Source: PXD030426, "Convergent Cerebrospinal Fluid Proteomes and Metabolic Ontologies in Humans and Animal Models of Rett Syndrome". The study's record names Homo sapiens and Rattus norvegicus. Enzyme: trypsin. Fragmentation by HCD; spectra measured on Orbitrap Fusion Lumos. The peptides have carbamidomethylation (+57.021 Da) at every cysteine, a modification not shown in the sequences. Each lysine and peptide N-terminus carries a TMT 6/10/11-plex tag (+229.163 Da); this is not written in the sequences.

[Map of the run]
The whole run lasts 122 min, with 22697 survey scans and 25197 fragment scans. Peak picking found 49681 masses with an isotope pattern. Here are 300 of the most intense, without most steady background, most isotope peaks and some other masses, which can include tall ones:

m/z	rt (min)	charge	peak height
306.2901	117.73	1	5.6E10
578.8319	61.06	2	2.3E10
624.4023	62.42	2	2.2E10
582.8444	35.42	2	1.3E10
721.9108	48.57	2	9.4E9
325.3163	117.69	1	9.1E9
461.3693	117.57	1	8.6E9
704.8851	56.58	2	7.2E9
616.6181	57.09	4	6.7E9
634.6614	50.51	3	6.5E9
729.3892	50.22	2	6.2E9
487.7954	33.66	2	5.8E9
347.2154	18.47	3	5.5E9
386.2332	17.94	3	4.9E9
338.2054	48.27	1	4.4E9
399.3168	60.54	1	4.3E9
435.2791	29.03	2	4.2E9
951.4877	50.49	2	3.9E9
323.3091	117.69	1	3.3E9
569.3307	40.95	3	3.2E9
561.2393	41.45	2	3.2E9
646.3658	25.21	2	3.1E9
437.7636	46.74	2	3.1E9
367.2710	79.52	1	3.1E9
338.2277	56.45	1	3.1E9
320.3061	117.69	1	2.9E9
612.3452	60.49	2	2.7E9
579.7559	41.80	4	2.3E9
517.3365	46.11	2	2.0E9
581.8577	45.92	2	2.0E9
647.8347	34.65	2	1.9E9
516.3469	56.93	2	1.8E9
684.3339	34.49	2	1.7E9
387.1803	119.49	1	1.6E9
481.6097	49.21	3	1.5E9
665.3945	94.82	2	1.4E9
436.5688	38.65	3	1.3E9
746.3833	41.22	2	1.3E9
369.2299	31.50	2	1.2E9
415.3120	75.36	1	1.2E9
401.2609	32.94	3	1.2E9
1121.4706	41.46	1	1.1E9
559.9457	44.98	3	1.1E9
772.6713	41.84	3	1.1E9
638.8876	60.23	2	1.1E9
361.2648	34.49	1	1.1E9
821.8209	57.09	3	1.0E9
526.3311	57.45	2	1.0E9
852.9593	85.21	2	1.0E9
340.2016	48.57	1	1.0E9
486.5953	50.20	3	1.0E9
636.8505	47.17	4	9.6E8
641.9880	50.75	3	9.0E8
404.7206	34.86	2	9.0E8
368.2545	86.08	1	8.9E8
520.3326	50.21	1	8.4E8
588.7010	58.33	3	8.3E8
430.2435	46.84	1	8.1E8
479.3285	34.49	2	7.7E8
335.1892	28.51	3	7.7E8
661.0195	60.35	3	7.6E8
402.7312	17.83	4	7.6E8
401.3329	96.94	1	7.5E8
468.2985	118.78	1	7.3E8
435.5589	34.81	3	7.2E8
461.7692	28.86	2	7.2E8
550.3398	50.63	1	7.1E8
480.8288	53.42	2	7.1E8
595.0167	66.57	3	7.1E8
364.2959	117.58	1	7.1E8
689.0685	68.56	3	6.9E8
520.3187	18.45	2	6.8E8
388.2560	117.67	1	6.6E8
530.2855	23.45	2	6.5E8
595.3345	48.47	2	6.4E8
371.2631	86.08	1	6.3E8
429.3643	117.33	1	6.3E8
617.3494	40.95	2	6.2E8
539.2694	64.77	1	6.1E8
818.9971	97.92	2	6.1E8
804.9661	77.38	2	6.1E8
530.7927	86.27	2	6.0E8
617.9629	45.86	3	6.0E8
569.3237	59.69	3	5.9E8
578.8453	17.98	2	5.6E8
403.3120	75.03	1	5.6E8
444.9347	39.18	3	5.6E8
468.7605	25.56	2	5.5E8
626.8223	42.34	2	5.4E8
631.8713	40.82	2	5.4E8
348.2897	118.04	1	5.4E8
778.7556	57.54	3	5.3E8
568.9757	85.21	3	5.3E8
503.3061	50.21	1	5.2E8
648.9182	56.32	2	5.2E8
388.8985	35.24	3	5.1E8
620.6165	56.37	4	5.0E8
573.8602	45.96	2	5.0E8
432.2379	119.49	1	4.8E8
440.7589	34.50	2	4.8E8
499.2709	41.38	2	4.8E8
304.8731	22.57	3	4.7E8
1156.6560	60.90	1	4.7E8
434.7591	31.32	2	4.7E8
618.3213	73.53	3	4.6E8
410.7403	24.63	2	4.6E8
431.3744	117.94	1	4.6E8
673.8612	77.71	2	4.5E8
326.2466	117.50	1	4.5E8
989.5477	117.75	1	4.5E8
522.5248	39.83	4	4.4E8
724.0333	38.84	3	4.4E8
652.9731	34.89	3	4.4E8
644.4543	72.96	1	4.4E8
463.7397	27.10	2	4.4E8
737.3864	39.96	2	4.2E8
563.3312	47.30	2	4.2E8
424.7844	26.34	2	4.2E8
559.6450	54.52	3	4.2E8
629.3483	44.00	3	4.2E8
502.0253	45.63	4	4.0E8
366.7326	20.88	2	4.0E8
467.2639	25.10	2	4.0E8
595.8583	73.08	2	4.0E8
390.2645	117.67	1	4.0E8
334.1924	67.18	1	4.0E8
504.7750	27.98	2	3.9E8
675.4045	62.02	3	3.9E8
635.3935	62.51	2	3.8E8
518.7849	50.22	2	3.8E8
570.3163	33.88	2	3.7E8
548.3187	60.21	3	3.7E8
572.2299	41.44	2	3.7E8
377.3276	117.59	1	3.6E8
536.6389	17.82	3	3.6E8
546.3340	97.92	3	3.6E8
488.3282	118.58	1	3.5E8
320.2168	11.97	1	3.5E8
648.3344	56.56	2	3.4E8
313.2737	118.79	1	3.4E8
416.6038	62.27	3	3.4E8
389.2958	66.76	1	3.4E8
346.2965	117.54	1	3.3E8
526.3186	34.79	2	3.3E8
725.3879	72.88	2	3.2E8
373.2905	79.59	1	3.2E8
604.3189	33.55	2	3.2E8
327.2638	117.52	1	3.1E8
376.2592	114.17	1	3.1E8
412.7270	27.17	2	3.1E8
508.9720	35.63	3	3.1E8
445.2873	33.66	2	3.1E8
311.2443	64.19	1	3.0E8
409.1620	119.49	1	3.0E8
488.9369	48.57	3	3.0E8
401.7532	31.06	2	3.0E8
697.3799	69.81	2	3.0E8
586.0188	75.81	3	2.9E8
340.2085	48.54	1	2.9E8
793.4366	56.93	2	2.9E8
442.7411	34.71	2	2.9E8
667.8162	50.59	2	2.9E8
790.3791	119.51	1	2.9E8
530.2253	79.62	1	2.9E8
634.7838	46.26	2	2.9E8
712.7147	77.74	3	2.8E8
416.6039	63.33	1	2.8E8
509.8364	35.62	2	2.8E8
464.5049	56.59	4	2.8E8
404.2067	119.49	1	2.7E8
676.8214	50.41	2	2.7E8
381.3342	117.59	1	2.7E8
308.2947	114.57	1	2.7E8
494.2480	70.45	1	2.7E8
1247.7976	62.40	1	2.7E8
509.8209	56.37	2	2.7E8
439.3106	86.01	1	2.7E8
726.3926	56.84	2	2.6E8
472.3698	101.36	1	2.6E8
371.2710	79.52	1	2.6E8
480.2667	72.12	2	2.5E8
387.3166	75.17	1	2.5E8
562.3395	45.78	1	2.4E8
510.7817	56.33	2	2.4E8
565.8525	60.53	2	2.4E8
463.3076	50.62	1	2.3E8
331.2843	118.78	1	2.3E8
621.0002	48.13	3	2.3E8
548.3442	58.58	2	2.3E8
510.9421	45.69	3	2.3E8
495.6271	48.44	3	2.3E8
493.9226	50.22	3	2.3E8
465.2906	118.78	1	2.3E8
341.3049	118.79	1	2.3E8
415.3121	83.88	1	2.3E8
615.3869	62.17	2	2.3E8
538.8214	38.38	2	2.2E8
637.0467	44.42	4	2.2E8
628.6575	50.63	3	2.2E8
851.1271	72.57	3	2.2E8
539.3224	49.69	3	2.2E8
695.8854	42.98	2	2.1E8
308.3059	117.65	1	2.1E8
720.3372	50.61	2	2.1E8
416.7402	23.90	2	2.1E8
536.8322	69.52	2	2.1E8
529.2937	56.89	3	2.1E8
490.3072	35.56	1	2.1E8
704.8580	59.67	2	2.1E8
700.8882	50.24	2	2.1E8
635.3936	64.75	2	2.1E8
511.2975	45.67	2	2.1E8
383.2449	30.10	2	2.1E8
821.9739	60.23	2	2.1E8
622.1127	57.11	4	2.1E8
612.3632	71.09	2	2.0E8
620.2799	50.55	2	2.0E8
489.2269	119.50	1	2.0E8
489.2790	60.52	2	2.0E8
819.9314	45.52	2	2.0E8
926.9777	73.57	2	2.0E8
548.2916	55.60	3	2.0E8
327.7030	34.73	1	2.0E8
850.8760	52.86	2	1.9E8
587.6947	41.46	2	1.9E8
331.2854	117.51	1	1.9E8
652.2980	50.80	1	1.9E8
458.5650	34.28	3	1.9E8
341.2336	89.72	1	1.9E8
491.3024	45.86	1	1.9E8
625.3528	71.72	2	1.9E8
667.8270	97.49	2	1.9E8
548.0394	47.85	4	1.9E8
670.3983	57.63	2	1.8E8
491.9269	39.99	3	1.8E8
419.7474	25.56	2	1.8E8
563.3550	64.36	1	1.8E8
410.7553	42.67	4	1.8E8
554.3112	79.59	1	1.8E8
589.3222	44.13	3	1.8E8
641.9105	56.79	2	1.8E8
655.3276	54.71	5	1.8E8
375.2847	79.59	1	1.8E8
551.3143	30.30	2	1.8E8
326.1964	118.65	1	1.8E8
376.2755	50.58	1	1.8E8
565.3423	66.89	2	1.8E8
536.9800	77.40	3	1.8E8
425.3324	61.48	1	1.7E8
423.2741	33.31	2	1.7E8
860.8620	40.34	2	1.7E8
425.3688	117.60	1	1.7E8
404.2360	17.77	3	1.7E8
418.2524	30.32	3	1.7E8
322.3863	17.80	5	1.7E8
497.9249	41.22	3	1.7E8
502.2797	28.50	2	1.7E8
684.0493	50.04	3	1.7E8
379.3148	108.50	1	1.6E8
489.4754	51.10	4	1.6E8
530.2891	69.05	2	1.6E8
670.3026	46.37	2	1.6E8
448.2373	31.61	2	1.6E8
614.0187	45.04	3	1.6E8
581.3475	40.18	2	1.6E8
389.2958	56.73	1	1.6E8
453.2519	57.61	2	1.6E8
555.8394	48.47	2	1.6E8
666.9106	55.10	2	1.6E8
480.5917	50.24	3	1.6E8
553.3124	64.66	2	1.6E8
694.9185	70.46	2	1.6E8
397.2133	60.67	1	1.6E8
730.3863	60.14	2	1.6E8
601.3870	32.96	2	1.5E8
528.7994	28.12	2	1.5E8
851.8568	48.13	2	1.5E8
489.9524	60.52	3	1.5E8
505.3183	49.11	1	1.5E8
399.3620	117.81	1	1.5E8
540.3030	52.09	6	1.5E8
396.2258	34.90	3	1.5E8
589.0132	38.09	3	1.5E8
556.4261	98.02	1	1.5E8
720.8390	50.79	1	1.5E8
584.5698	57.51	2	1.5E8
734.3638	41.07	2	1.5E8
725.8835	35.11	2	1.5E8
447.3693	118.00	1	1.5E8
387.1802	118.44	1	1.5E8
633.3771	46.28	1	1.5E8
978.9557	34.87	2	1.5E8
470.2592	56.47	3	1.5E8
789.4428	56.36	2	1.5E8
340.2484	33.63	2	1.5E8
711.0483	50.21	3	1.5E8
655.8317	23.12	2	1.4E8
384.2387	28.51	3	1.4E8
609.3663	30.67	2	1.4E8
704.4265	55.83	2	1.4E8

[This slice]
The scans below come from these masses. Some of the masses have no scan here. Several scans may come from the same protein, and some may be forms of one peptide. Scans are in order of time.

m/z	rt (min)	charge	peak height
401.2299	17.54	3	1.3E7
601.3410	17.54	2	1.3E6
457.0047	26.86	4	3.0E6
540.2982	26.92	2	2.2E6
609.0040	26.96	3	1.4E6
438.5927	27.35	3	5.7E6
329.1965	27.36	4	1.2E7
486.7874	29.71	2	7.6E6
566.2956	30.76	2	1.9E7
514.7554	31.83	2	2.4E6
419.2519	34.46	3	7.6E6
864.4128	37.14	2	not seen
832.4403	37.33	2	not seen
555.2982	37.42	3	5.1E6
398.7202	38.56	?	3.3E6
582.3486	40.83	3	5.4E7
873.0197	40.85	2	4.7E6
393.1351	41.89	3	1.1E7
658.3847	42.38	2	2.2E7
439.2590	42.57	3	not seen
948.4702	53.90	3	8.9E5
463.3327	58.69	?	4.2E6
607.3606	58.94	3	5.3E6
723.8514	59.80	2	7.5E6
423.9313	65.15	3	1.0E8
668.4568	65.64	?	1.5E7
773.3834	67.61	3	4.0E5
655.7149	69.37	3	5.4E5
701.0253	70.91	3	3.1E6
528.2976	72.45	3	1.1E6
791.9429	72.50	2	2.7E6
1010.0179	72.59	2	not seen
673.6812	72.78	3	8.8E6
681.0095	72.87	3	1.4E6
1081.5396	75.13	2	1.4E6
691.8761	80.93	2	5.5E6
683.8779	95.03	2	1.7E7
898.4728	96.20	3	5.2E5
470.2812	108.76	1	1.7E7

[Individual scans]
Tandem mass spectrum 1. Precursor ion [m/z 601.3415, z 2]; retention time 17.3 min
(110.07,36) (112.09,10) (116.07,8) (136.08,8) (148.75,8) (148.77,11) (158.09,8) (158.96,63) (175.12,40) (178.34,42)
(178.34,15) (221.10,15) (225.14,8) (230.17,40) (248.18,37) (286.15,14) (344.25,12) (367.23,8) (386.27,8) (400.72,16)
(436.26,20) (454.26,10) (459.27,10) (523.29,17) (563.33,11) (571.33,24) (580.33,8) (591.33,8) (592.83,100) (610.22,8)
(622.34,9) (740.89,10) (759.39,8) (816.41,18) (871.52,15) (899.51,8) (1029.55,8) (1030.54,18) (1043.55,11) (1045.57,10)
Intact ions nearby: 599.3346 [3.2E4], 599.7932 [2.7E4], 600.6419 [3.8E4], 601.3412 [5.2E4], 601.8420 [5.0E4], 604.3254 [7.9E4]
ID: RGHYGVQR, probability 0.99
Protein: Insulin-like growth factor-binding protein 7 (IGFBP7, Q16270, Homo sapiens)
Interpreted peaks: 110.07 = imm H | 112.09 = imm R-NH3 | 136.08 = imm Y | 158.09 = y1-NH3 | 175.12 = y1 | 230.17 = whole tag | 286.15 = y2-NH3 | 386.27 = b1 | 400.72 = b5^2+ | 459.27 = y4 | 563.33 = b3-NH3 | 592.83 = precursor-NH3^2+ | 622.34 = y5 | 759.39 = y6 | 816.41 = y7 | 871.52 = a6 | 899.51 = b6

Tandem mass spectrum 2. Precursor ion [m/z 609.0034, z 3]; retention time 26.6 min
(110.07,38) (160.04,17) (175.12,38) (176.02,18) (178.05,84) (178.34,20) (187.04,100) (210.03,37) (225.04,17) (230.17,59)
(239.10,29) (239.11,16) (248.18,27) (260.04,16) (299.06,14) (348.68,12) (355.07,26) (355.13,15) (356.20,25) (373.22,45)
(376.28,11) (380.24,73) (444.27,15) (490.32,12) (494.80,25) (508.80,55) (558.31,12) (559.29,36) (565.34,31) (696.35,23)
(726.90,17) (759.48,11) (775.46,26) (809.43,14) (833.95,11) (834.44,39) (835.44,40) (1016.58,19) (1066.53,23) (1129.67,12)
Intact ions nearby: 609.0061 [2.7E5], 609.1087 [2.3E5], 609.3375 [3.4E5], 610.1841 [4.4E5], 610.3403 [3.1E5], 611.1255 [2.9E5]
ID: KGDQELHGEPTR, probability 0.99
Protein: Cell adhesion molecule 3 (CADM3, Q8N126, Homo sapiens)
Interpreted peaks: 110.07 = imm H | 175.12 = y1 | 230.17 = whole tag | 348.68 = y6^2+ | 356.20 = y3-NH3 | 373.22 = y3 | 380.24 = b3^2+ | 444.27 = b4^2+ | 508.80 = b5^2+ | 559.29 = y5 | 565.34 = b6^2+ | 696.35 = y6 | 726.90 = b9^2+ | 759.48 = b3 | 809.43 = y7 | 1016.58 = b5 | 1066.53 = y9 | 1129.67 = b6

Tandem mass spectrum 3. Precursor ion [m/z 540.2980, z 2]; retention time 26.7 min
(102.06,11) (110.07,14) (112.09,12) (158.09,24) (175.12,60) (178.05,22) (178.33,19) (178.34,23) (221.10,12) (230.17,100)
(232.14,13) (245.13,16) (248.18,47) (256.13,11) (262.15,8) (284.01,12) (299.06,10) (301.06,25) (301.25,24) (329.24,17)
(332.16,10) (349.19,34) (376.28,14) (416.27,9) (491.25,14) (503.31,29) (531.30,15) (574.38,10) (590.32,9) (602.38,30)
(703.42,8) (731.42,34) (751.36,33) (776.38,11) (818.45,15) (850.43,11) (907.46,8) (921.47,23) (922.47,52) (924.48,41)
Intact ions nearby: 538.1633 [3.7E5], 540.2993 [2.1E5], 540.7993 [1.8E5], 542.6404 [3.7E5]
ID: VSSVESSR, probability 0.99
Protein: Contactin-6 (CNTN6, Q9UQ52, Homo sapiens)
Interpreted peaks: 102.06 = imm E | 112.09 = imm R-NH3 | 158.09 = y1-NH3 | 175.12 = y1 | 230.17 = whole tag | 245.13 = y2-NH3 | 262.15 = y2 | 301.25 = a1 | 329.24 = b1 | 332.16 = y3-NH3 | 349.19 = y3 | 416.27 = b2 | 503.31 = b3 | 531.30 = precursor-H2O^2+ | 574.38 = a4 | 602.38 = b4 | 703.42 = a5 | 731.42 = b5 | 751.36 = y7 | 818.45 = b6

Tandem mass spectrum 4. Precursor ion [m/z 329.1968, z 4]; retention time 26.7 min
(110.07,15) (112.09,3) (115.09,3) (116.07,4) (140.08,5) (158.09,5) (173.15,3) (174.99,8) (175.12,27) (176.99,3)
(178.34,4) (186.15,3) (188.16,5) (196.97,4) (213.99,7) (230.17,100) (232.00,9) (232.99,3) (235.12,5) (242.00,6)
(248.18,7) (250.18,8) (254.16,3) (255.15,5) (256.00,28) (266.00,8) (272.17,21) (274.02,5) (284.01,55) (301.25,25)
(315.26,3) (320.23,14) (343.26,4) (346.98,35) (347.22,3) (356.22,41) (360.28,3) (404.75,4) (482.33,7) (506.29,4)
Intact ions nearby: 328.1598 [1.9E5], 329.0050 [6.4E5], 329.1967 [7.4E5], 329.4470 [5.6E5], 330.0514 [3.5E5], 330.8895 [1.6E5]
ID: IRPDPPHPR, probability 0.99
Protein: Cell adhesion molecule 3 (CADM3, Q8N126, Homo sapiens)
Interpreted peaks: 110.07 = imm H | 112.09 = imm R-NH3 | 158.09 = y1-NH3 | 175.12 = y1 | 230.17 = whole tag | 250.18 = b2^2+ | 254.16 = y2-H2O | 255.15 = y2-NH3 | 272.17 = y2 | 315.26 = a1 | 343.26 = b1 | 347.22 = b4-H2O^2+ | 356.22 = b4^2+ | 404.75 = b5^2+ | 482.33 = b2-NH3 | 506.29 = y4

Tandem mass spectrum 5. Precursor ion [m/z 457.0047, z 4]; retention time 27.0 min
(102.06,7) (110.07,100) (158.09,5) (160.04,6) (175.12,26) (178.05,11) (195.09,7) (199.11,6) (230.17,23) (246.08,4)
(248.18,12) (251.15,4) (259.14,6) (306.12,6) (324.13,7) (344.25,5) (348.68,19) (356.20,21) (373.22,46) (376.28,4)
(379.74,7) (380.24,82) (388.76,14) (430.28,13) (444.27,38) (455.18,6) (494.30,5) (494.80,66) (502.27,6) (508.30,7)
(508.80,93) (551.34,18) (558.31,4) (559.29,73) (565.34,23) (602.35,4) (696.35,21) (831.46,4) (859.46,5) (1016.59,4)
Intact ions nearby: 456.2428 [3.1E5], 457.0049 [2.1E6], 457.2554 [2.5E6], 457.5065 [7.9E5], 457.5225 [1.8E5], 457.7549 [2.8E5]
The same neutral mass as scan 2, at another charge and at about the same time. The peaks in common include scan 2's b5, b5^2+, b6^2+, y1, y3, y5, y6 and y6^2+.
ID: KGDQELHGEPTR, probability 0.99
Protein: Cell adhesion molecule 3 (CADM3, Q8N126, Homo sapiens)
Interpreted peaks: 102.06 = imm E | 110.07 = imm H | 158.09 = y1-NH3 | 175.12 = y1 | 195.09 = int HG | 199.11 = int PT | 230.17 = whole tag | 251.15 = int LH | 259.14 = y2-NH3 | 306.12 = int HGE-H2O | 324.13 = int HGE | 348.68 = y6^2+ | 356.20 = y3-NH3 | 373.22 = y3 | 380.24 = b3^2+ | 444.27 = b4^2+ | 502.27 = y4 | 508.80 = b5^2+ | 559.29 = y5 | 565.34 = b6^2+ | 696.35 = y6 | 1016.59 = b5

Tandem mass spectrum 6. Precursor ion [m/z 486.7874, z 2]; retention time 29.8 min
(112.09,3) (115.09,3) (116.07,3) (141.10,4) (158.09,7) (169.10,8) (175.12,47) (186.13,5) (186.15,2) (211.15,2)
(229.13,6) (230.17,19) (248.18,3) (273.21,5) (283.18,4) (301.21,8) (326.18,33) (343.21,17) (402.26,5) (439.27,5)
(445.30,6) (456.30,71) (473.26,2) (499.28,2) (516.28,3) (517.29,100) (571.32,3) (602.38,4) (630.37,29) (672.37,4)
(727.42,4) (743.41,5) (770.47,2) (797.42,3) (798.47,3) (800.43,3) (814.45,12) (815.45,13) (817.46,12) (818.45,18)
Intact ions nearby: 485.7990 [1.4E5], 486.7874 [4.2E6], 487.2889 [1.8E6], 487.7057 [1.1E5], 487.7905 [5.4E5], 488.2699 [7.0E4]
ID: AESIPAR, probability 0.90
Protein: Disintegrin and metalloproteinase domain-containing protein 2 (Adam2, Q63202, Rattus norvegicus)
Interpreted peaks: 112.09 = imm R-NH3 | 141.10 = int PA-CO | 158.09 = y1-NH3 | 169.10 = int PA | 175.12 = y1 | 211.15 = int IP | 229.13 = y2-NH3 | 230.17 = whole tag | 273.21 = a1 | 301.21 = b1 | 326.18 = y3-NH3 | 343.21 = y3 | 402.26 = a2 | 439.27 = y4-NH3 | 456.30 = y4 | 499.28 = b3-H2O | 517.29 = b3 | 602.38 = a4 | 630.37 = b4 | 672.37 = y6 | 727.42 = b5 | 770.47 = a6 | 798.47 = b6

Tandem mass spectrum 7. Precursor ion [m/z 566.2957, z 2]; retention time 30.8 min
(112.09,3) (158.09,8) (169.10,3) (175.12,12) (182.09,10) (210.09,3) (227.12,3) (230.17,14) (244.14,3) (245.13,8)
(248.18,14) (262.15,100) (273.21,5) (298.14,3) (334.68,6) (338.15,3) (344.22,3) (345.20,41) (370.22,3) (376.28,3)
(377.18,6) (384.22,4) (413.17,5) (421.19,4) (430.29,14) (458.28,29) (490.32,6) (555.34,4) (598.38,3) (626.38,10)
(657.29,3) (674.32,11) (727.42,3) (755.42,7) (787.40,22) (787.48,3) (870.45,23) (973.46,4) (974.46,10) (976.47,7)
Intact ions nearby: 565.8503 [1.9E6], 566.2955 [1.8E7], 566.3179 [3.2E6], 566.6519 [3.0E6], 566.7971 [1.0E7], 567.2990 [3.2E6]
ID: DLPAEDSR, probability 0.99
Protein: Reticulon-4 receptor-like 2 (RTN4RL2, Q86UN3, Homo sapiens)
Interpreted peaks: 112.09 = imm R-NH3 | 158.09 = y1-NH3 | 169.10 = int PA | 175.12 = y1 | 230.17 = whole tag | 244.14 = y2-H2O | 245.13 = y2-NH3 | 262.15 = y2 | 298.14 = int PAE | 345.20 = b1 | 377.18 = y3 | 413.17 = int PAED | 430.29 = a2 | 458.28 = b2 | 555.34 = b3 | 598.38 = a4 | 626.38 = b4 | 657.29 = y6-NH3 | 674.32 = y6 | 727.42 = a5 | 755.42 = b5 | 787.40 = y7 | 870.45 = b6

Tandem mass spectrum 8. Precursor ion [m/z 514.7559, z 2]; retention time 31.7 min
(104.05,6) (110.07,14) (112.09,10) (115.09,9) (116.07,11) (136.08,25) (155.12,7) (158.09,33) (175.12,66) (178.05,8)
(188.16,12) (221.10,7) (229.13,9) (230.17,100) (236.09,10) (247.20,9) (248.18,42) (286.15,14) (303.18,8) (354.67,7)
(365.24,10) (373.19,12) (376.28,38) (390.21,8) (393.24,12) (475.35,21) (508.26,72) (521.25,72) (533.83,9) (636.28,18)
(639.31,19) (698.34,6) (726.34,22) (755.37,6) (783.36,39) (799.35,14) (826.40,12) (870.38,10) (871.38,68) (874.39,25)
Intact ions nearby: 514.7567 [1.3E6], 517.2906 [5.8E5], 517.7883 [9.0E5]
ID: YDMSGAR, probability 0.99
Protein: Caspase-14 (CASP14, P31944, Homo sapiens)
Interpreted peaks: 104.05 = imm M | 112.09 = imm R-NH3 | 136.08 = imm Y | 158.09 = y1-NH3 | 175.12 = y1 | 229.13 = y2-NH3 | 230.17 = whole tag | 286.15 = y3-NH3 | 303.18 = y3 | 365.24 = a1 | 373.19 = y4-NH3 | 390.21 = y4 | 393.24 = b1 | 508.26 = b2 | 521.25 = y5 | 636.28 = y6 | 639.31 = b3 | 698.34 = a4 | 726.34 = b4 | 755.37 = a5 | 783.36 = b5

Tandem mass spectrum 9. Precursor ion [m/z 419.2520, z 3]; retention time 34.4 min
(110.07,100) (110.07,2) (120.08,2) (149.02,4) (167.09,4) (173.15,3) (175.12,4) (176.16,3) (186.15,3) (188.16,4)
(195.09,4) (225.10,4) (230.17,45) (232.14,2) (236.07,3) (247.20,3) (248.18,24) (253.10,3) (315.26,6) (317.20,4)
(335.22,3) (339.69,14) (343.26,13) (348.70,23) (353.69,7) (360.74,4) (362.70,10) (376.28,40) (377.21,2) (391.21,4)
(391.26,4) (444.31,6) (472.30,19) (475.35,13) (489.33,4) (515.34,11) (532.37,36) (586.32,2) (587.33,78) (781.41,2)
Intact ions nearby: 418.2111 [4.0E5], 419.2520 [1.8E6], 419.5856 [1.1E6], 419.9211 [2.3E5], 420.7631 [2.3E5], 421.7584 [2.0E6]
ID: LEDHGVK, probability 0.99
Protein: Ecto-ADP-ribosyltransferase 3 (ART3, Q13508, Homo sapiens)
Interpreted peaks: 110.07 = imm H | 167.09 = int HG-CO | 195.09 = int HG | 225.10 = int DH-CO | 230.17 = whole tag | 253.10 = int DH | 315.26 = a1 | 335.22 = y4^2+ | 343.26 = b1 | 353.69 = b4-H2O^2+ | 362.70 = b4^2+ | 376.28 = y1 | 391.21 = b5^2+ | 444.31 = a2 | 472.30 = b2 | 475.35 = y2 | 515.34 = y3-NH3 | 532.37 = y3 | 587.33 = b3 | 781.41 = b5

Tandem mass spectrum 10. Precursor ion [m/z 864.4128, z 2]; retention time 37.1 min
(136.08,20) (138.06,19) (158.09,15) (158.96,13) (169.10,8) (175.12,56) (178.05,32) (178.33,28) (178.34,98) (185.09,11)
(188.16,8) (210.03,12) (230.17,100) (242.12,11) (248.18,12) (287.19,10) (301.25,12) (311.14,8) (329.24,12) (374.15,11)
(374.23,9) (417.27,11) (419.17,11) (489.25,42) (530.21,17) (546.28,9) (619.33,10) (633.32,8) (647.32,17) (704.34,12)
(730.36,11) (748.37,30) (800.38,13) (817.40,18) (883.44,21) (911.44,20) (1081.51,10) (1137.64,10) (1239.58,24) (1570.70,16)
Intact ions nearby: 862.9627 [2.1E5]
ID: GSDGTTYPSGCQLR, probability 0.99
Protein: Insulin-like growth factor-binding protein 7 (IGFBP7, Q16270, Homo sapiens)
Interpreted peaks: 136.08 = imm Y | 158.09 = y1-NH3 | 175.12 = y1 | 230.17 = whole tag | 242.12 = int PSG | 287.19 = b1 | 374.23 = b2 | 489.25 = b3 | 530.21 = int PSGCQ | 546.28 = b4 | 619.33 = a5 | 633.32 = y5 | 647.32 = b5 | 730.36 = b6-H2O | 748.37 = b6 | 800.38 = y7-NH3 | 817.40 = y7 | 883.44 = a7 | 911.44 = b7 | 1081.51 = y9 | 1239.58 = y11

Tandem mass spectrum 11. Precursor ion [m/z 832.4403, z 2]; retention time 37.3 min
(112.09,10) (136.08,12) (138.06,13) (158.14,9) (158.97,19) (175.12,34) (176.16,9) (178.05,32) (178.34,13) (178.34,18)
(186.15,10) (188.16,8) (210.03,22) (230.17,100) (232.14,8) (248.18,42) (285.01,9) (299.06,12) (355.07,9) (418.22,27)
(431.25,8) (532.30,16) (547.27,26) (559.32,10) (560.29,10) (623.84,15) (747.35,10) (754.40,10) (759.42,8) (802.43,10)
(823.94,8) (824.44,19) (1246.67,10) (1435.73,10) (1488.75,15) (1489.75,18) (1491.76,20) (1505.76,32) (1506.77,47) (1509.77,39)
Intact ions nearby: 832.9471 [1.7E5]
ID: SNEKAEEWGR, probability 0.99
Protein: Serum amyloid A-4 protein (SAA4, P35542, Homo sapiens)
Interpreted peaks: 112.09 = imm R-NH3 | 175.12 = y1 | 230.17 = whole tag | 232.14 = y2 | 418.22 = y3 | 431.25 = b2 | 532.30 = a3 | 547.27 = y4 | 559.32 = b6^2+ | 560.29 = b3 | 623.84 = b7^2+ | 747.35 = y6 | 823.94 = precursor-NH3^2+ | 1246.67 = b7

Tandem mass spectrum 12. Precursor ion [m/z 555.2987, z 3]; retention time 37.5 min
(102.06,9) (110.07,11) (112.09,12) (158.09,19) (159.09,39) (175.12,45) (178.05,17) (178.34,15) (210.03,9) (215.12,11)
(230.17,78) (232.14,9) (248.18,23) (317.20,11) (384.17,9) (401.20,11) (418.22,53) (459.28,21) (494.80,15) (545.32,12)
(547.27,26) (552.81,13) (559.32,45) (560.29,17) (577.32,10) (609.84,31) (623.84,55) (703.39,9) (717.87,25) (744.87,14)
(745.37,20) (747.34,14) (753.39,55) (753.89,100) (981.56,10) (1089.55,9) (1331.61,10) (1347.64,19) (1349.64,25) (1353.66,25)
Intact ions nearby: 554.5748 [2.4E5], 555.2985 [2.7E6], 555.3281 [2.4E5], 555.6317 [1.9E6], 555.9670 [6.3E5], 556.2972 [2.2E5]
Same neutral mass as scan 11, in a different charge state and at about the same time. The peaks in common include scan 11's b3, b6^2+, b7^2+, y1, y2, y3, y4 and y6.
ID: SNEKAEEWGR, probability 0.99
Protein: Serum amyloid A-4 protein (SAA4, P35542, Homo sapiens)
Interpreted peaks: 102.06 = imm E | 112.09 = imm R-NH3 | 158.09 = y1-NH3 | 159.09 = imm W | 175.12 = y1 | 215.12 = y2-NH3 | 230.17 = whole tag | 232.14 = y2 | 317.20 = b1 | 401.20 = y3-NH3 | 418.22 = y3 | 459.28 = b4^2+ | 494.80 = b5^2+ | 547.27 = y4 | 552.81 = y7^2+ | 559.32 = b6^2+ | 560.29 = b3 | 623.84 = b7^2+ | 747.34 = y6

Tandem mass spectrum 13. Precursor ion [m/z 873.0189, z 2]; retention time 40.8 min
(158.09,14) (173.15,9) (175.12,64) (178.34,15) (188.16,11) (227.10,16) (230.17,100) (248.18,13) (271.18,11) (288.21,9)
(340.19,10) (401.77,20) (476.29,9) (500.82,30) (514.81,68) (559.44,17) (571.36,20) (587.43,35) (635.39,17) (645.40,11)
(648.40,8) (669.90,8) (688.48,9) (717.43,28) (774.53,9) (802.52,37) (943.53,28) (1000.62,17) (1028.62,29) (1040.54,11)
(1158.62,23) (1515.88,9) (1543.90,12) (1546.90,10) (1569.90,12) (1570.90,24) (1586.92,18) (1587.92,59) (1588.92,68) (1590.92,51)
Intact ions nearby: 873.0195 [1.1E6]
ID: KTNPEIQSTLR, probability 0.99
Protein: Caspase-14 (CASP14, P31944, Homo sapiens)
Interpreted peaks: 158.09 = y1-NH3 | 175.12 = y1 | 227.10 = int PE | 230.17 = whole tag | 271.18 = y2-NH3 | 288.21 = y2 | 340.19 = int PEI | 476.29 = y4 | 514.81 = b5^2+ | 559.44 = a1 | 571.36 = b6^2+ | 587.43 = b1 | 635.39 = b7^2+ | 669.90 = b8-H2O^2+ | 688.48 = b2 | 717.43 = y6 | 774.53 = a3 | 802.52 = b3 | 943.53 = y8 | 1000.62 = a5 | 1028.62 = b5 | 1040.54 = y9-NH3 | 1158.62 = y10

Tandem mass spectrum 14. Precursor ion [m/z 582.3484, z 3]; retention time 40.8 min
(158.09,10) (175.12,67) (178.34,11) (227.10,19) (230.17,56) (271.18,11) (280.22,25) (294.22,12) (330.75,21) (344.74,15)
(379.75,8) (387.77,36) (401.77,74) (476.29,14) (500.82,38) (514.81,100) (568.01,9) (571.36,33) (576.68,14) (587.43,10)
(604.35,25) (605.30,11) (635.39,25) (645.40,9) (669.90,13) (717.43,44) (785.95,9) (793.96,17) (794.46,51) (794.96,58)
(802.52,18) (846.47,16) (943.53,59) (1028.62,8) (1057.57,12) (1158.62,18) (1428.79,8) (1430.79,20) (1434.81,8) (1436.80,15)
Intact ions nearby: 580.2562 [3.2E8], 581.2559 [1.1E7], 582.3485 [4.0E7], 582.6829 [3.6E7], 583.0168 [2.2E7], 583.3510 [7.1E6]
Same neutral mass as scan 13, at another charge and at about the same time. Shared peaks include scan 13's b5^2+, b6^2+, b7^2+, y1, y4, y6, y8 and y10.
ID: KTNPEIQSTLR, probability 0.99
Protein: Caspase-14 (CASP14, P31944, Homo sapiens)
Interpreted peaks: 158.09 = y1-NH3 | 175.12 = y1 | 227.10 = int PE | 230.17 = whole tag | 271.18 = y2-NH3 | 294.22 = b1^2+ | 344.74 = b2^2+ | 401.77 = b3^2+ | 476.29 = y4 | 514.81 = b5^2+ | 571.36 = b6^2+ | 576.68 = precursor-NH3^3+ | 587.43 = b1 | 604.35 = y5 | 635.39 = b7^2+ | 669.90 = b8-H2O^2+ | 717.43 = y6 | 802.52 = b3 | 846.47 = y7 | 943.53 = y8 | 1028.62 = b5 | 1057.57 = y9 | 1158.62 = y10

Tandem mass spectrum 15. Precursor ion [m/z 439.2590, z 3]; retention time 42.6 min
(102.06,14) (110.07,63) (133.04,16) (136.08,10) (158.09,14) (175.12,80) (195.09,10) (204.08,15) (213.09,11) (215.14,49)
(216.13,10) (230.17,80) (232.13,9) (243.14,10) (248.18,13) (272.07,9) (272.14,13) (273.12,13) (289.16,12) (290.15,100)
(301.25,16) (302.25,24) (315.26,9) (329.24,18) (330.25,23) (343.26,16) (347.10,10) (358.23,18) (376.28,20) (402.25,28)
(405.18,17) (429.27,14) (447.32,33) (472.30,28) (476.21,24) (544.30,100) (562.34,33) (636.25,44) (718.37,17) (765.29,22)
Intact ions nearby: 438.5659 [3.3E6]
ID: QADLPDAK, probability 0.99
Protein: Proline-rich transmembrane protein 3 (PRRT3, Q5FWE3, Homo sapiens)
Interpreted peaks: 230.17 = whole tag | 358.23 = b1 | 376.28 = y1 | 429.27 = b2 | 447.32 = y2 | 544.30 = b3 | 562.34 = y3

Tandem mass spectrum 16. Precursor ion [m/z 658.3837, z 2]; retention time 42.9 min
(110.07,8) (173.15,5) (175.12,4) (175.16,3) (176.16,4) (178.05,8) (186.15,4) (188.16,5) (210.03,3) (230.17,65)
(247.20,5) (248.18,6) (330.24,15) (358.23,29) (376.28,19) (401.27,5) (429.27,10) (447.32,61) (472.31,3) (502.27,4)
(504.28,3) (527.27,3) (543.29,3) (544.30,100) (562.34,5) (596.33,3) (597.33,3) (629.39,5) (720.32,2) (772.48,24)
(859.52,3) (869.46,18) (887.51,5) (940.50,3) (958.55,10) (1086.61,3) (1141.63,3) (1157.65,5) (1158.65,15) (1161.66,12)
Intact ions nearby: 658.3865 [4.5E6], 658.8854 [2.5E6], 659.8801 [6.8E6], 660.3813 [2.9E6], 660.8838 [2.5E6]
The same neutral mass as scan 15, at another charge and at about the same time. Recurring here: that scan's b1, b2, b3, y1, y2 and y3.
ID: QADLPDAK, probability 0.98
Protein: Proline-rich transmembrane protein 3 (PRRT3, Q5FWE3, Homo sapiens)
Interpreted peaks: 230.17 = whole tag | 330.24 = a1 | 358.23 = b1 | 376.28 = y1 | 401.27 = a2 | 429.27 = b2 | 447.32 = y2 | 527.27 = b3-NH3 | 544.30 = b3 | 562.34 = y3 | 772.48 = y5 | 869.46 = b6 | 887.51 = y6 | 940.50 = b7 | 958.55 = y7

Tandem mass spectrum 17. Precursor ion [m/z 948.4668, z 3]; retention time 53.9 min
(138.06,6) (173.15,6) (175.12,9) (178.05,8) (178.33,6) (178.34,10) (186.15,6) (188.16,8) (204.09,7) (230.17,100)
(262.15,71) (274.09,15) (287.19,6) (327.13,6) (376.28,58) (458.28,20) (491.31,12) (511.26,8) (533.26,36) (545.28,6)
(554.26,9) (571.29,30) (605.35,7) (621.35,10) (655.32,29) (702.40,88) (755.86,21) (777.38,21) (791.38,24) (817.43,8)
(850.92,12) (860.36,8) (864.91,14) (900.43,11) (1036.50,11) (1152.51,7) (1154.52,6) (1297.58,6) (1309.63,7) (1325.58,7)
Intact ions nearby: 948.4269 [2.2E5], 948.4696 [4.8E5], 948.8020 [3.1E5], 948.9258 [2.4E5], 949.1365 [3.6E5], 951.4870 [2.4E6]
ID: GMDSCKGDSGGAFAVQDPNDK, probability 0.99
Protein: Complement C1s subcomponent (C1S, P09871, Homo sapiens)
Interpreted peaks: 230.17 = whole tag | 287.19 = b1 | 327.13 = int DPN | 376.28 = y1 | 491.31 = y2 | 533.26 = b3 | 605.35 = y3 | 655.32 = b8^2+ | 702.40 = y4 | 755.86 = b11^2+ | 791.38 = b12^2+ | 817.43 = y5 | 864.91 = b13^2+ | 900.43 = b14^2+ | 1309.63 = b8

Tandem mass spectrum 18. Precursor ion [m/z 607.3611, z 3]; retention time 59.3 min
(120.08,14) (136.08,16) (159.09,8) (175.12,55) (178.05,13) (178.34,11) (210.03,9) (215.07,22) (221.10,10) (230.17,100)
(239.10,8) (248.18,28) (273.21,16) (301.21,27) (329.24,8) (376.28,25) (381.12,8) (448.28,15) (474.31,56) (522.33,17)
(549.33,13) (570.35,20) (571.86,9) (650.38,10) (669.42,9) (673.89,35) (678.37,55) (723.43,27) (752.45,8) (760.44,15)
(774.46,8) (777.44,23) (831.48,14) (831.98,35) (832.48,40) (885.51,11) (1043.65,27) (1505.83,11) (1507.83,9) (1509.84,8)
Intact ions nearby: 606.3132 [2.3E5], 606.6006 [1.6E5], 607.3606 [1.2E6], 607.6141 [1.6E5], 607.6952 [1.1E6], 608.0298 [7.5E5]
ID: AFTEVPKDVTVR, probability 0.99
Protein: V-set and transmembrane domain-containing protein 2B (VSTM2B, A6NLU5, Homo sapiens)
Interpreted peaks: 120.08 = imm F | 175.12 = y1 | 230.17 = whole tag | 273.21 = a1 | 301.21 = b1 | 448.28 = b2 | 474.31 = y4 | 522.33 = y7^2+ | 549.33 = b3 | 570.35 = int PKD | 571.86 = y8^2+ | 650.38 = a4 | 669.42 = int VPKD | 673.89 = b8^2+ | 678.37 = b4 | 723.43 = b9^2+ | 760.44 = y11^2+ | 777.44 = b5 | 1043.65 = y7

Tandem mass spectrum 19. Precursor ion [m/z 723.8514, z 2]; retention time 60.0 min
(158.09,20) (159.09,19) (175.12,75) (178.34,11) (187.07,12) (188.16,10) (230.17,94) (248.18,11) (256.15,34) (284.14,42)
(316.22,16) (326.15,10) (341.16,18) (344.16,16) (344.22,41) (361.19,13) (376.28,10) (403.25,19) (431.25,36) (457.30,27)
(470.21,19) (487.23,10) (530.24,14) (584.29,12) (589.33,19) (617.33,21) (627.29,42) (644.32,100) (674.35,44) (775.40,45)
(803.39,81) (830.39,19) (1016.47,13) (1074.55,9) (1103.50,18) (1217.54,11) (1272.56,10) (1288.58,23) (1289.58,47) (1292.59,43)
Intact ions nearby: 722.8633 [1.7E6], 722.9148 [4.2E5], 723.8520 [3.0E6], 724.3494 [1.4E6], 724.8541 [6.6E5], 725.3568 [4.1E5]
ID: NSWGEPWGER, probability 0.99
Protein: Cathepsin Z (CTSZ, Q9UBR2, Homo sapiens)
Interpreted peaks: 158.09 = y1-NH3 | 159.09 = imm W | 175.12 = y1 | 187.07 = int GE | 230.17 = whole tag | 256.15 = int PW-CO | 284.14 = int PW | 316.22 = a1 | 341.16 = int PWG | 344.16 = y3-NH3 | 344.22 = b1 | 361.19 = y3 | 403.25 = a2 | 431.25 = b2 | 470.21 = int WGEP | 530.24 = y4-NH3 | 589.33 = a3 | 617.33 = b3 | 627.29 = y5-NH3 | 644.32 = y5 | 674.35 = b4 | 775.40 = a5 | 803.39 = b5 | 830.39 = y7 | 1016.47 = y8 | 1103.50 = y9

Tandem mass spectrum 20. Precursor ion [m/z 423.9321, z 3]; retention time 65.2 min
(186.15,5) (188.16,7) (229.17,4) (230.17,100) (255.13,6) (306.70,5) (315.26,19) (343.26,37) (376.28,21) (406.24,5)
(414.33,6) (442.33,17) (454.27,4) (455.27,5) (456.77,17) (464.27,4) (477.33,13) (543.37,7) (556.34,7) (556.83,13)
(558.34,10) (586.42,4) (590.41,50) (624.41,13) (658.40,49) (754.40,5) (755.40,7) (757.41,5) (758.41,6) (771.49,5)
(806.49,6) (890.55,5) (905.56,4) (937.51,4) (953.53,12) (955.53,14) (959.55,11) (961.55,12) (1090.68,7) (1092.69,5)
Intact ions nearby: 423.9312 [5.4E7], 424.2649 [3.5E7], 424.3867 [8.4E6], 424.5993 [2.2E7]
ID: IVTSTYK, probability 0.85; alternatively something unlisted, probability 0.15
Protein: Cathepsin Z (CTSZ, Q9UBR2, Homo sapiens)
Interpreted peaks: 230.17 = whole tag | 315.26 = a1 | 343.26 = b1 | 376.28 = y1 | 414.33 = a2 | 442.33 = b2 | 455.27 = y6-H2O^2+ | 464.27 = y6^2+ | 543.37 = b3

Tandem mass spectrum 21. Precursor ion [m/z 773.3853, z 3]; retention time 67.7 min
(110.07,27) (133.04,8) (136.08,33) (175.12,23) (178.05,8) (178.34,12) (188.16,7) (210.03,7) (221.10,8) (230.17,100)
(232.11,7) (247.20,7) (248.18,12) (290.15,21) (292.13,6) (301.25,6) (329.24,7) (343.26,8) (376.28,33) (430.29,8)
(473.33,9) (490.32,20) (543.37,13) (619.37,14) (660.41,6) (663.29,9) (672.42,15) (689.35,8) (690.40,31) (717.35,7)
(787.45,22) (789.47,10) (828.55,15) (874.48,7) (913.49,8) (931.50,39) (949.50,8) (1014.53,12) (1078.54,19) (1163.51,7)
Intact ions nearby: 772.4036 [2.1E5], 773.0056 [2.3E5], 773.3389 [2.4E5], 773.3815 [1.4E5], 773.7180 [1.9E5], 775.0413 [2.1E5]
ID: LSLEDSGM[Oxidation]YQCVAENK, probability 0.99
Protein: Contactin-2 (CNTN2, Q02246, Homo sapiens)
Interpreted peaks: 133.04 = imm C(cam) | 136.08 = imm Y | 230.17 = whole tag | 292.13 = int YQ | 343.26 = b1 | 376.28 = y1 | 430.29 = b2 | 490.32 = y2 | 543.37 = b3 | 619.37 = y3 | 672.42 = b4 | 690.40 = y4 | 787.45 = b5 | 789.47 = y5 | 874.48 = b6 | 913.49 = b7-H2O | 931.50 = b7 | 949.50 = y6 | 1014.53 = b8-CH4SO | 1078.54 = b8

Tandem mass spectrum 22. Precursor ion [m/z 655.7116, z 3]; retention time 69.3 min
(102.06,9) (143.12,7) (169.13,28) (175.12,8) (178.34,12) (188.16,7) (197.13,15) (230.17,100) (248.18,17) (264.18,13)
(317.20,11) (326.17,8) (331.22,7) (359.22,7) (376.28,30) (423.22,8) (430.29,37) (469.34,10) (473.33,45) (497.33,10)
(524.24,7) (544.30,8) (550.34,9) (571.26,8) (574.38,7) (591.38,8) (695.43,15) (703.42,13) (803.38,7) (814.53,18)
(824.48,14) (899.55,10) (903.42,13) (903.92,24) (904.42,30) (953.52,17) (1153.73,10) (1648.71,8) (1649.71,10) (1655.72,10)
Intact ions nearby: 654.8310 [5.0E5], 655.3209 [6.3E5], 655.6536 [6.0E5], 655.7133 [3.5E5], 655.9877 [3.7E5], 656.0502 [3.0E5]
ID: SLPPAEELPVETPK, probability 0.90
Protein: Proline-rich transmembrane protein 3 (PRRT3, Q5FWE3, Homo sapiens)
Interpreted peaks: 102.06 = imm E | 230.17 = whole tag | 317.20 = b1 | 326.17 = int PVE | 376.28 = y1 | 430.29 = b2 | 473.33 = y2 | 524.24 = int PPAEE | 574.38 = y3 | 695.43 = b5 | 703.42 = y4 | 824.48 = b6 | 899.55 = y6 | 953.52 = b7

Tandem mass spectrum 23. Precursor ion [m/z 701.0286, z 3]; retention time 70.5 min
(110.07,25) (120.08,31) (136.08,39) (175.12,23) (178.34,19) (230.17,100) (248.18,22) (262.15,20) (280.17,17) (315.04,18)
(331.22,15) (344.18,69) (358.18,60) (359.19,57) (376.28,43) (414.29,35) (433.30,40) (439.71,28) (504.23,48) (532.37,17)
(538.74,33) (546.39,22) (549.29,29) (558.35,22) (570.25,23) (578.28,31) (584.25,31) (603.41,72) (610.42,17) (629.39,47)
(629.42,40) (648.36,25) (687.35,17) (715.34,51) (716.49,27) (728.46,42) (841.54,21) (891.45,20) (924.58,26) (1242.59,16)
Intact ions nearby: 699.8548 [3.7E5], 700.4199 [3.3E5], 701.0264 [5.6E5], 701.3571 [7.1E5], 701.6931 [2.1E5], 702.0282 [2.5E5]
ID: TCSHYECAFLGGLK, probability 0.98
Protein: Ecto-ADP-ribosyltransferase 3 (ART3, Q13508, Homo sapiens)
Interpreted peaks: 110.07 = imm H | 120.08 = imm F | 136.08 = imm Y | 230.17 = whole tag | 331.22 = b1 | 358.18 = b4^2+ | 376.28 = y1 | 439.71 = b5^2+ | 504.23 = b6^2+ | 546.39 = y3 | 578.28 = b3 | 584.25 = b7^2+ | 603.41 = y4 | 687.35 = a4 | 715.34 = b4 | 716.49 = y5

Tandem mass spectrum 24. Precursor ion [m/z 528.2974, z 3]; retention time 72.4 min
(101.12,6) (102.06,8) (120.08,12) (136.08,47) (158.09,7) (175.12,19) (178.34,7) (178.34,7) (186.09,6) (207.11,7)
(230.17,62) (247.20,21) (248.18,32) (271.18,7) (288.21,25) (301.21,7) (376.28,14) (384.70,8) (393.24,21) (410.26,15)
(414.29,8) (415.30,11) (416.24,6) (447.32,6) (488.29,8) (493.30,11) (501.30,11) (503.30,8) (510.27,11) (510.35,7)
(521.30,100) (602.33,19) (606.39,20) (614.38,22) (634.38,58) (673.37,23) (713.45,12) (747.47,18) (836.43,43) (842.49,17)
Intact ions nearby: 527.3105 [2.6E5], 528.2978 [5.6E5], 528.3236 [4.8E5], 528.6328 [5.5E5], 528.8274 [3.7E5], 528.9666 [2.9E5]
ID: YQIIYANAELR, probability 0.99
Protein: Contactin-6 (CNTN6, Q9UQ52, Homo sapiens)
Interpreted peaks: 102.06 = imm E | 136.08 = imm Y | 158.09 = y1-NH3 | 175.12 = y1 | 186.09 = int AN | 230.17 = whole tag | 271.18 = y2-NH3 | 288.21 = y2 | 393.24 = b1 | 488.29 = y4 | 493.30 = a2 | 521.30 = b2 | 602.33 = y5 | 606.39 = a3 | 634.38 = b3 | 673.37 = y6 | 747.47 = b4 | 836.43 = y7

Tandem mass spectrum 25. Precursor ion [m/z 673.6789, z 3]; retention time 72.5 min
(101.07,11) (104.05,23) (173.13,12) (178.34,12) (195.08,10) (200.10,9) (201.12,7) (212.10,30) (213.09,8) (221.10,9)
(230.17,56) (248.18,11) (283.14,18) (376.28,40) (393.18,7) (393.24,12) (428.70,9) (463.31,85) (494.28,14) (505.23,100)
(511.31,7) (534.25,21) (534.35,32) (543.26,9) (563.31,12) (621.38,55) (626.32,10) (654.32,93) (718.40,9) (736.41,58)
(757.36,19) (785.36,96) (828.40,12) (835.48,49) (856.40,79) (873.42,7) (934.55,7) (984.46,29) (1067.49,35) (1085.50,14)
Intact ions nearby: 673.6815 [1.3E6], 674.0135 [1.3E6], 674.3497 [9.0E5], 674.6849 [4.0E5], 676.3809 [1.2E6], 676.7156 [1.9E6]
ID: YTCMAQTVVDSASK, probability 0.55; alternatively YTCMAQTVVDGTSK, probability 0.40
The evidence is split between these peptides.
Protein: Contactin-2 (CNTN2, Q02246, Homo sapiens), if the peptide is right
Interpreted peaks (best match): 101.07 = imm Q | 104.05 = imm M | 173.13 = int TV-CO | 200.10 = int AQ | 201.12 = int TV | 230.17 = whole tag | 376.28 = y1 | 393.24 = b1 | 463.31 = y2 | 494.28 = b2 | 534.35 = y3 | 621.38 = y4 | 626.32 = a3 | 654.32 = b3 | 718.40 = y5-H2O | 736.41 = y5 | 757.36 = a4 | 785.36 = b4 | 828.40 = a5 | 835.48 = y6 | 856.40 = b5 | 934.55 = y7 | 984.46 = b6 | 1067.49 = b7-H2O | 1085.50 = b7

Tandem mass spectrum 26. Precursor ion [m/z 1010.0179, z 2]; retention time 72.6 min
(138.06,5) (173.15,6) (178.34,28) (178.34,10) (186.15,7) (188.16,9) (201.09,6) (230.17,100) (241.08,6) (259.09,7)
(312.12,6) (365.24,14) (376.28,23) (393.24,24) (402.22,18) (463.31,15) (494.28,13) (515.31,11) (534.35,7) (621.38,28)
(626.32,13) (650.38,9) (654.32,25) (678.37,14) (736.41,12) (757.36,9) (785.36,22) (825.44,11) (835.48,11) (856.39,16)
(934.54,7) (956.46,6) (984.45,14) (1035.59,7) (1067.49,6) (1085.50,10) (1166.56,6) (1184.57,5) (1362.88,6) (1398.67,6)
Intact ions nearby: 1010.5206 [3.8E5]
ID: YTCMAQTVVDSASK, probability 0.95
Protein: Contactin-2 (CNTN2, Q02246, Homo sapiens)
Interpreted peaks: 230.17 = whole tag | 365.24 = a1 | 376.28 = y1 | 393.24 = b1 | 463.31 = y2 | 494.28 = b2 | 534.35 = y3 | 621.38 = y4 | 626.32 = a3 | 654.32 = b3 | 736.41 = y5 | 757.36 = a4 | 785.36 = b4 | 835.48 = y6 | 856.39 = b5 | 934.54 = y7 | 956.46 = a6 | 984.45 = b6 | 1035.59 = y8 | 1067.49 = b7-H2O | 1085.50 = b7 | 1166.56 = b8-H2O | 1184.57 = b8 | 1398.67 = b10

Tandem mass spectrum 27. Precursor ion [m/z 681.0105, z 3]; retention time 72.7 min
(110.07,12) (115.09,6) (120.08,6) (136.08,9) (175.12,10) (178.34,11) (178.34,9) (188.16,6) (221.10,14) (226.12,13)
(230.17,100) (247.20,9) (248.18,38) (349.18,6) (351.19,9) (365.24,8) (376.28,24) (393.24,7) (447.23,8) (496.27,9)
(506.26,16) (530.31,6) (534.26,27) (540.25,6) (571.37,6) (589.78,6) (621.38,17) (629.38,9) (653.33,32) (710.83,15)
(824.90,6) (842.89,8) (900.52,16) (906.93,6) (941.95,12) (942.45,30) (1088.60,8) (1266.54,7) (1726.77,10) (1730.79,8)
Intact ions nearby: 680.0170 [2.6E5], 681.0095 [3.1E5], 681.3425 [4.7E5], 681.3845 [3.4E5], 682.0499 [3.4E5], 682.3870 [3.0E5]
ID: unknown

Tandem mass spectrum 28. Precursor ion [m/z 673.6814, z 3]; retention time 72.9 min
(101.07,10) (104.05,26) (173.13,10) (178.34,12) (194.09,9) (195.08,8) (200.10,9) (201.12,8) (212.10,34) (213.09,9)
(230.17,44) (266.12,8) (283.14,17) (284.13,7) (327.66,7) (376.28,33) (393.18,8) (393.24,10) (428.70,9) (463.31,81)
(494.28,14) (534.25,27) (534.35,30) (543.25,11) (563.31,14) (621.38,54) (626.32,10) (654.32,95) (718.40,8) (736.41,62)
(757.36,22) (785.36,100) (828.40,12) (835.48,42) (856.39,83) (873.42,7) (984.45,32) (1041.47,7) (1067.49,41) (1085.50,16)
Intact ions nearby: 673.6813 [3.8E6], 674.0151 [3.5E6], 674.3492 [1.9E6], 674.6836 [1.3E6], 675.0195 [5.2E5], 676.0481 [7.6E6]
Same neutral mass as scan 26, in a different charge state and at about the same time. The peaks in common include scan 26's b6, b7, y1, y2, y3, y4, y5 and y6.
ID: YTCMAQTVVDSASK, probability 0.95
Protein: Contactin-2 (CNTN2, Q02246, Homo sapiens)
Interpreted peaks: 101.07 = imm Q | 104.05 = imm M | 173.13 = int TV-CO | 200.10 = int AQ | 201.12 = int TV | 230.17 = whole tag | 376.28 = y1 | 393.24 = b1 | 463.31 = y2 | 494.28 = b2 | 534.35 = y3 | 621.38 = y4 | 626.32 = a3 | 654.32 = b3 | 718.40 = y5-H2O | 736.41 = y5 | 757.36 = a4 | 785.36 = b4 | 828.40 = a5 | 835.48 = y6 | 856.39 = b5 | 984.45 = b6 | 1067.49 = b7-H2O | 1085.50 = b7

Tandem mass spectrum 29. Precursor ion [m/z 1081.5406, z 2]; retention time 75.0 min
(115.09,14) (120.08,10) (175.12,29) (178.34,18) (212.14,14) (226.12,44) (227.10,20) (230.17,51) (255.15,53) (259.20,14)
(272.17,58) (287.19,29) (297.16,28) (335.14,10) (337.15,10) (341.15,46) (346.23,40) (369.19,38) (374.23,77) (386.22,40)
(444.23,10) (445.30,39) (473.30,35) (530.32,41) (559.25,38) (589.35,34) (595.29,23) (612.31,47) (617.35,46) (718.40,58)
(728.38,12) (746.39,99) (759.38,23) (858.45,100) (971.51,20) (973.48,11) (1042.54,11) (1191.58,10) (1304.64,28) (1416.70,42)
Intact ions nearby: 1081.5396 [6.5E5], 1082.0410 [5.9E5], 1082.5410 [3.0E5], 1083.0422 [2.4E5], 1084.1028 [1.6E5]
ID: GSVGSEPQAFDVFPENPR, probability 0.99
Protein: Proline-rich transmembrane protein 3 (PRRT3, Q5FWE3, Homo sapiens)
Interpreted peaks: 120.08 = imm F | 175.12 = y1 | 226.12 = int PQ | 227.10 = int EP | 230.17 = whole tag | 255.15 = y2-NH3 | 259.20 = a1 | 272.17 = y2 | 287.19 = b1 | 297.16 = int PQA | 341.15 = int PEN | 346.23 = a2 | 369.19 = y3-NH3 | 374.23 = b2 | 386.22 = y3 | 444.23 = int PQAF | 445.30 = a3 | 473.30 = b3 | 530.32 = b4 | 559.25 = int PQAFD | 589.35 = a5 | 595.29 = y5-NH3 | 612.31 = y5 | 617.35 = b5 | 718.40 = a6 | 728.38 = b6-H2O | 746.39 = b6 | 759.38 = y6 | 858.45 = y7 | 971.51 = b8 | 973.48 = y8 | 1042.54 = b9 | 1191.58 = y10 | 1304.64 = b11 | 1416.70 = y12

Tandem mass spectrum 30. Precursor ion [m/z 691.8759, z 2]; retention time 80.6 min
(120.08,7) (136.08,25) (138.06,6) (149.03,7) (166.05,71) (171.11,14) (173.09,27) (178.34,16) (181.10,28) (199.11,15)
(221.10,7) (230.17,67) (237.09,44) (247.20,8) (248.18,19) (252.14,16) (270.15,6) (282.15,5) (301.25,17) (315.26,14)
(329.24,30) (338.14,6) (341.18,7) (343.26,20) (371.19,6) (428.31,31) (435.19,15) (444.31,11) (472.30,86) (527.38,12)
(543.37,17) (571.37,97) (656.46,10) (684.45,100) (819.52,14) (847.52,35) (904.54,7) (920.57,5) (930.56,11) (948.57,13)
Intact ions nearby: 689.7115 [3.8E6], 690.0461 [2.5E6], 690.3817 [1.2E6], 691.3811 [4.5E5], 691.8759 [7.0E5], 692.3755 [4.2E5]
ID: IEVLYTPTAM[Oxidation], probability 0.99
Protein: Cell adhesion molecule 3 (CADM3, Q8N126, Homo sapiens)
Interpreted peaks: 136.08 = imm Y | 166.05 = y1 | 171.11 = int TP-CO | 173.09 = y2-CH4SO | 181.10 = int TP-H2O | 199.11 = int TP | 230.17 = whole tag | 237.09 = y2 | 252.14 = int PTA-H2O | 270.15 = int PTA | 315.26 = a1 | 338.14 = y3 | 343.26 = b1 | 371.19 = y4-CH4SO | 435.19 = y4 | 444.31 = a2 | 472.30 = b2 | 543.37 = a3 | 571.37 = b3 | 656.46 = a4 | 684.45 = b4 | 819.52 = a5 | 847.52 = b5 | 920.57 = a6 | 930.56 = b6-H2O | 948.57 = b6

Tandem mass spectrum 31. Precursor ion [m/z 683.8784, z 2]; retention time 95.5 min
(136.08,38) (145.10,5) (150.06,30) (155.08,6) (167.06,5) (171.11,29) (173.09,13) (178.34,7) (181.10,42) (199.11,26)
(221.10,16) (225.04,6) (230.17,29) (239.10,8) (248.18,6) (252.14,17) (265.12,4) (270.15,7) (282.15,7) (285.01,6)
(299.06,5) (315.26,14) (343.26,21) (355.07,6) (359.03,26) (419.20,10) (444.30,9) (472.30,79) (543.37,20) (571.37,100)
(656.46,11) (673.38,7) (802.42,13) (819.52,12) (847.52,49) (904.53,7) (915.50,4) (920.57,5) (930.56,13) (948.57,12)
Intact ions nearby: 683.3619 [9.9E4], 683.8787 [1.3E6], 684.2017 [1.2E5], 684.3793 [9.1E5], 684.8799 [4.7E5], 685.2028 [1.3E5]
Compared with scan 30, the neutral mass is about 15.99 Da lighter. The peaks in common include that scan's b1, b2, b3, b5 and b6. Moved by the same mass: that scan's y1 to 150.06, y2 to 221.10, y4 to 419.20.
ID: IEVLYTPTAM, probability 0.99
Protein: Cell adhesion molecule 3 (CADM3, Q8N126, Homo sapiens)
Interpreted peaks: 136.08 = imm Y | 145.10 = int TA-CO | 150.06 = y1 | 155.08 = int TA-H2O | 171.11 = int TP-CO | 173.09 = int TA | 181.10 = int TP-H2O | 199.11 = int TP | 221.10 = y2 | 230.17 = whole tag | 252.14 = int PTA-H2O | 265.12 = int YT | 270.15 = int PTA | 315.26 = a1 | 343.26 = b1 | 419.20 = y4 | 444.30 = a2 | 472.30 = b2 | 543.37 = a3 | 571.37 = b3 | 819.52 = a5 | 847.52 = b5 | 920.57 = a6 | 930.56 = b6-H2O | 948.57 = b6

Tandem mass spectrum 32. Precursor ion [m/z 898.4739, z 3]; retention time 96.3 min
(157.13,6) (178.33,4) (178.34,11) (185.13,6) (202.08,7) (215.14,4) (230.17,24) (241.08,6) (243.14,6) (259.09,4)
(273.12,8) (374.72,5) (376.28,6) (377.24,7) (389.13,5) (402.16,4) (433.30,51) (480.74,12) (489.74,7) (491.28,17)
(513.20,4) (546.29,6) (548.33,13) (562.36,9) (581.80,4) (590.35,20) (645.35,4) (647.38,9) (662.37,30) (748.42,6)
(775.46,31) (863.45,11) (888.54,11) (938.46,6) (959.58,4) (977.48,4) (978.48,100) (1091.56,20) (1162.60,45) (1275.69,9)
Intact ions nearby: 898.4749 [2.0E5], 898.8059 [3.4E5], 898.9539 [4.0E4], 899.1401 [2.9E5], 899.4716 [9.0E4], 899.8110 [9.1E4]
ID: FNVGTDDIAIEESNAIINDGK, probability 0.99
Protein: Neurexin-1 (NRXN1, Q9ULB1, Homo sapiens)
Interpreted peaks: 157.13 = int IA-CO | 185.13 = int IA | 202.08 = int SN | 215.14 = int IE-CO | 230.17 = whole tag | 241.08 = int EE-H2O | 243.14 = int IE | 259.09 = int EE | 273.12 = int SNA | 376.28 = y1 | 377.24 = b1 | 389.13 = int GTDD | 402.16 = int ESNA | 433.30 = y2 | 491.28 = b2 | 548.33 = y3 | 562.36 = a3 | 590.35 = b3 | 645.35 = y10^2+ | 647.38 = b4 | 662.37 = y4 | 748.42 = b5 | 775.46 = y5 | 863.45 = b6 | 888.54 = y6 | 959.58 = y7 | 978.48 = b7 | 1091.56 = b8 | 1162.60 = b9 | 1275.69 = b10

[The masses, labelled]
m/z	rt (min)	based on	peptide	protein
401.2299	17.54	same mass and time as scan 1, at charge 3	RGHYGVQR	IGFBP7
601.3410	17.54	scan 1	RGHYGVQR	IGFBP7
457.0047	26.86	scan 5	KGDQELHGEPTR	CADM3
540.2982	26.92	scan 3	VSSVESSR	CNTN6
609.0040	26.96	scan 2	KGDQELHGEPTR	CADM3
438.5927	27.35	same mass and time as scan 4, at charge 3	IRPDPPHPR	CADM3
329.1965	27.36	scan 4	IRPDPPHPR	CADM3
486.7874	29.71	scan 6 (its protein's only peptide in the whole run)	AESIPAR	Adam2 (rests on one peptide)
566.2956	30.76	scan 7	DLPAEDSR	RTN4RL2
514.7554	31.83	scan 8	YDMSGAR	CASP14
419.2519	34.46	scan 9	LEDHGVK	ART3
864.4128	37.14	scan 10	GSDGTTYPSGCQLR	IGFBP7
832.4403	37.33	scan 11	SNEKAEEWGR	SAA4
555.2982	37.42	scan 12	SNEKAEEWGR	SAA4
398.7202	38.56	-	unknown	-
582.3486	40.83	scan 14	KTNPEIQSTLR	CASP14
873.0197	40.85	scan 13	KTNPEIQSTLR	CASP14
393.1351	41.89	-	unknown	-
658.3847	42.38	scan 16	QADLPDAK	PRRT3
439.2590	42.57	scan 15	QADLPDAK	PRRT3
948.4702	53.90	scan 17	GMDSCKGDSGGAFAVQDPNDK	C1S
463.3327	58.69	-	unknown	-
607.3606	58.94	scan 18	AFTEVPKDVTVR	VSTM2B
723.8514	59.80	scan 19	NSWGEPWGER	CTSZ
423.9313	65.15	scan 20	IVTSTYK	CTSZ
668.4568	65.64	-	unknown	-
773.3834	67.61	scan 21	LSLEDSGM[Oxidation]YQCVAENK	CNTN2
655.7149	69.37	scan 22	SLPPAEELPVETPK	PRRT3
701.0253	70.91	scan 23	TCSHYECAFLGGLK	ART3
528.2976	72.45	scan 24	YQIIYANAELR	CNTN6
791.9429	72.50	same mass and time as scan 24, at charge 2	YQIIYANAELR	CNTN6
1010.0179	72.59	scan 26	YTCMAQTVVDSASK	CNTN2
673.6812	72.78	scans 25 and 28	YTCMAQTVVDSASK	CNTN2
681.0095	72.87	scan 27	unknown	-
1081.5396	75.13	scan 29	GSVGSEPQAFDVFPENPR	PRRT3
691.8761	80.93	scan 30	IEVLYTPTAM[Oxidation]	CADM3
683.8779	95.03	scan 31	IEVLYTPTAM	CADM3
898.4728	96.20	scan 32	FNVGTDDIAIEESNAIINDGK	NRXN1
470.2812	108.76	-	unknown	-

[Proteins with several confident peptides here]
- Scans 1 and 10: 2 peptides of Insulin-like growth factor-binding protein 7 (IGFBP7, Q16270, Homo sapiens). These scans cover residues 121-134 and 198-205 of its 282 residues.
- Scans 2, 4, 5, 30 and 31: 3 peptides of Cell adhesion molecule 3 (CADM3, Q8N126, Homo sapiens). These scans cover residues 167-178 and 227-245 of its 398 residues.
- Scans 3 and 24: 2 peptides of Contactin-6 (CNTN6, Q9UQ52, Homo sapiens). These scans cover residues 392-402 and 753-760 of its 1028 residues.
- Scans 8, 13 and 14: 2 peptides of Caspase-14 (CASP14, P31944, Homo sapiens). These scans cover residues 12-18 and 226-236 of its 242 residues.
- Scans 9 and 23: 2 peptides of Ecto-ADP-ribosyltransferase 3 (ART3, Q13508, Homo sapiens). These scans cover residues 250-263 and 309-315 of its 389 residues.
- Scans 15, 16, 22 and 29: 3 peptides of Proline-rich transmembrane protein 3 (PRRT3, Q5FWE3, Homo sapiens). These scans cover residues 49-66, 277-290 and 309-316 of its 981 residues.
- Scans 19 and 20: 2 peptides of Cathepsin Z (CTSZ, Q9UBR2, Homo sapiens). These scans cover residues 261-270 and 275-281 of its 303 residues.
- Scans 21, 26 and 28: 2 peptides of Contactin-2 (CNTN2, Q02246, Homo sapiens). These scans cover residues 385-400 and 585-598 of its 1040 residues. Scan 25 may belong here too.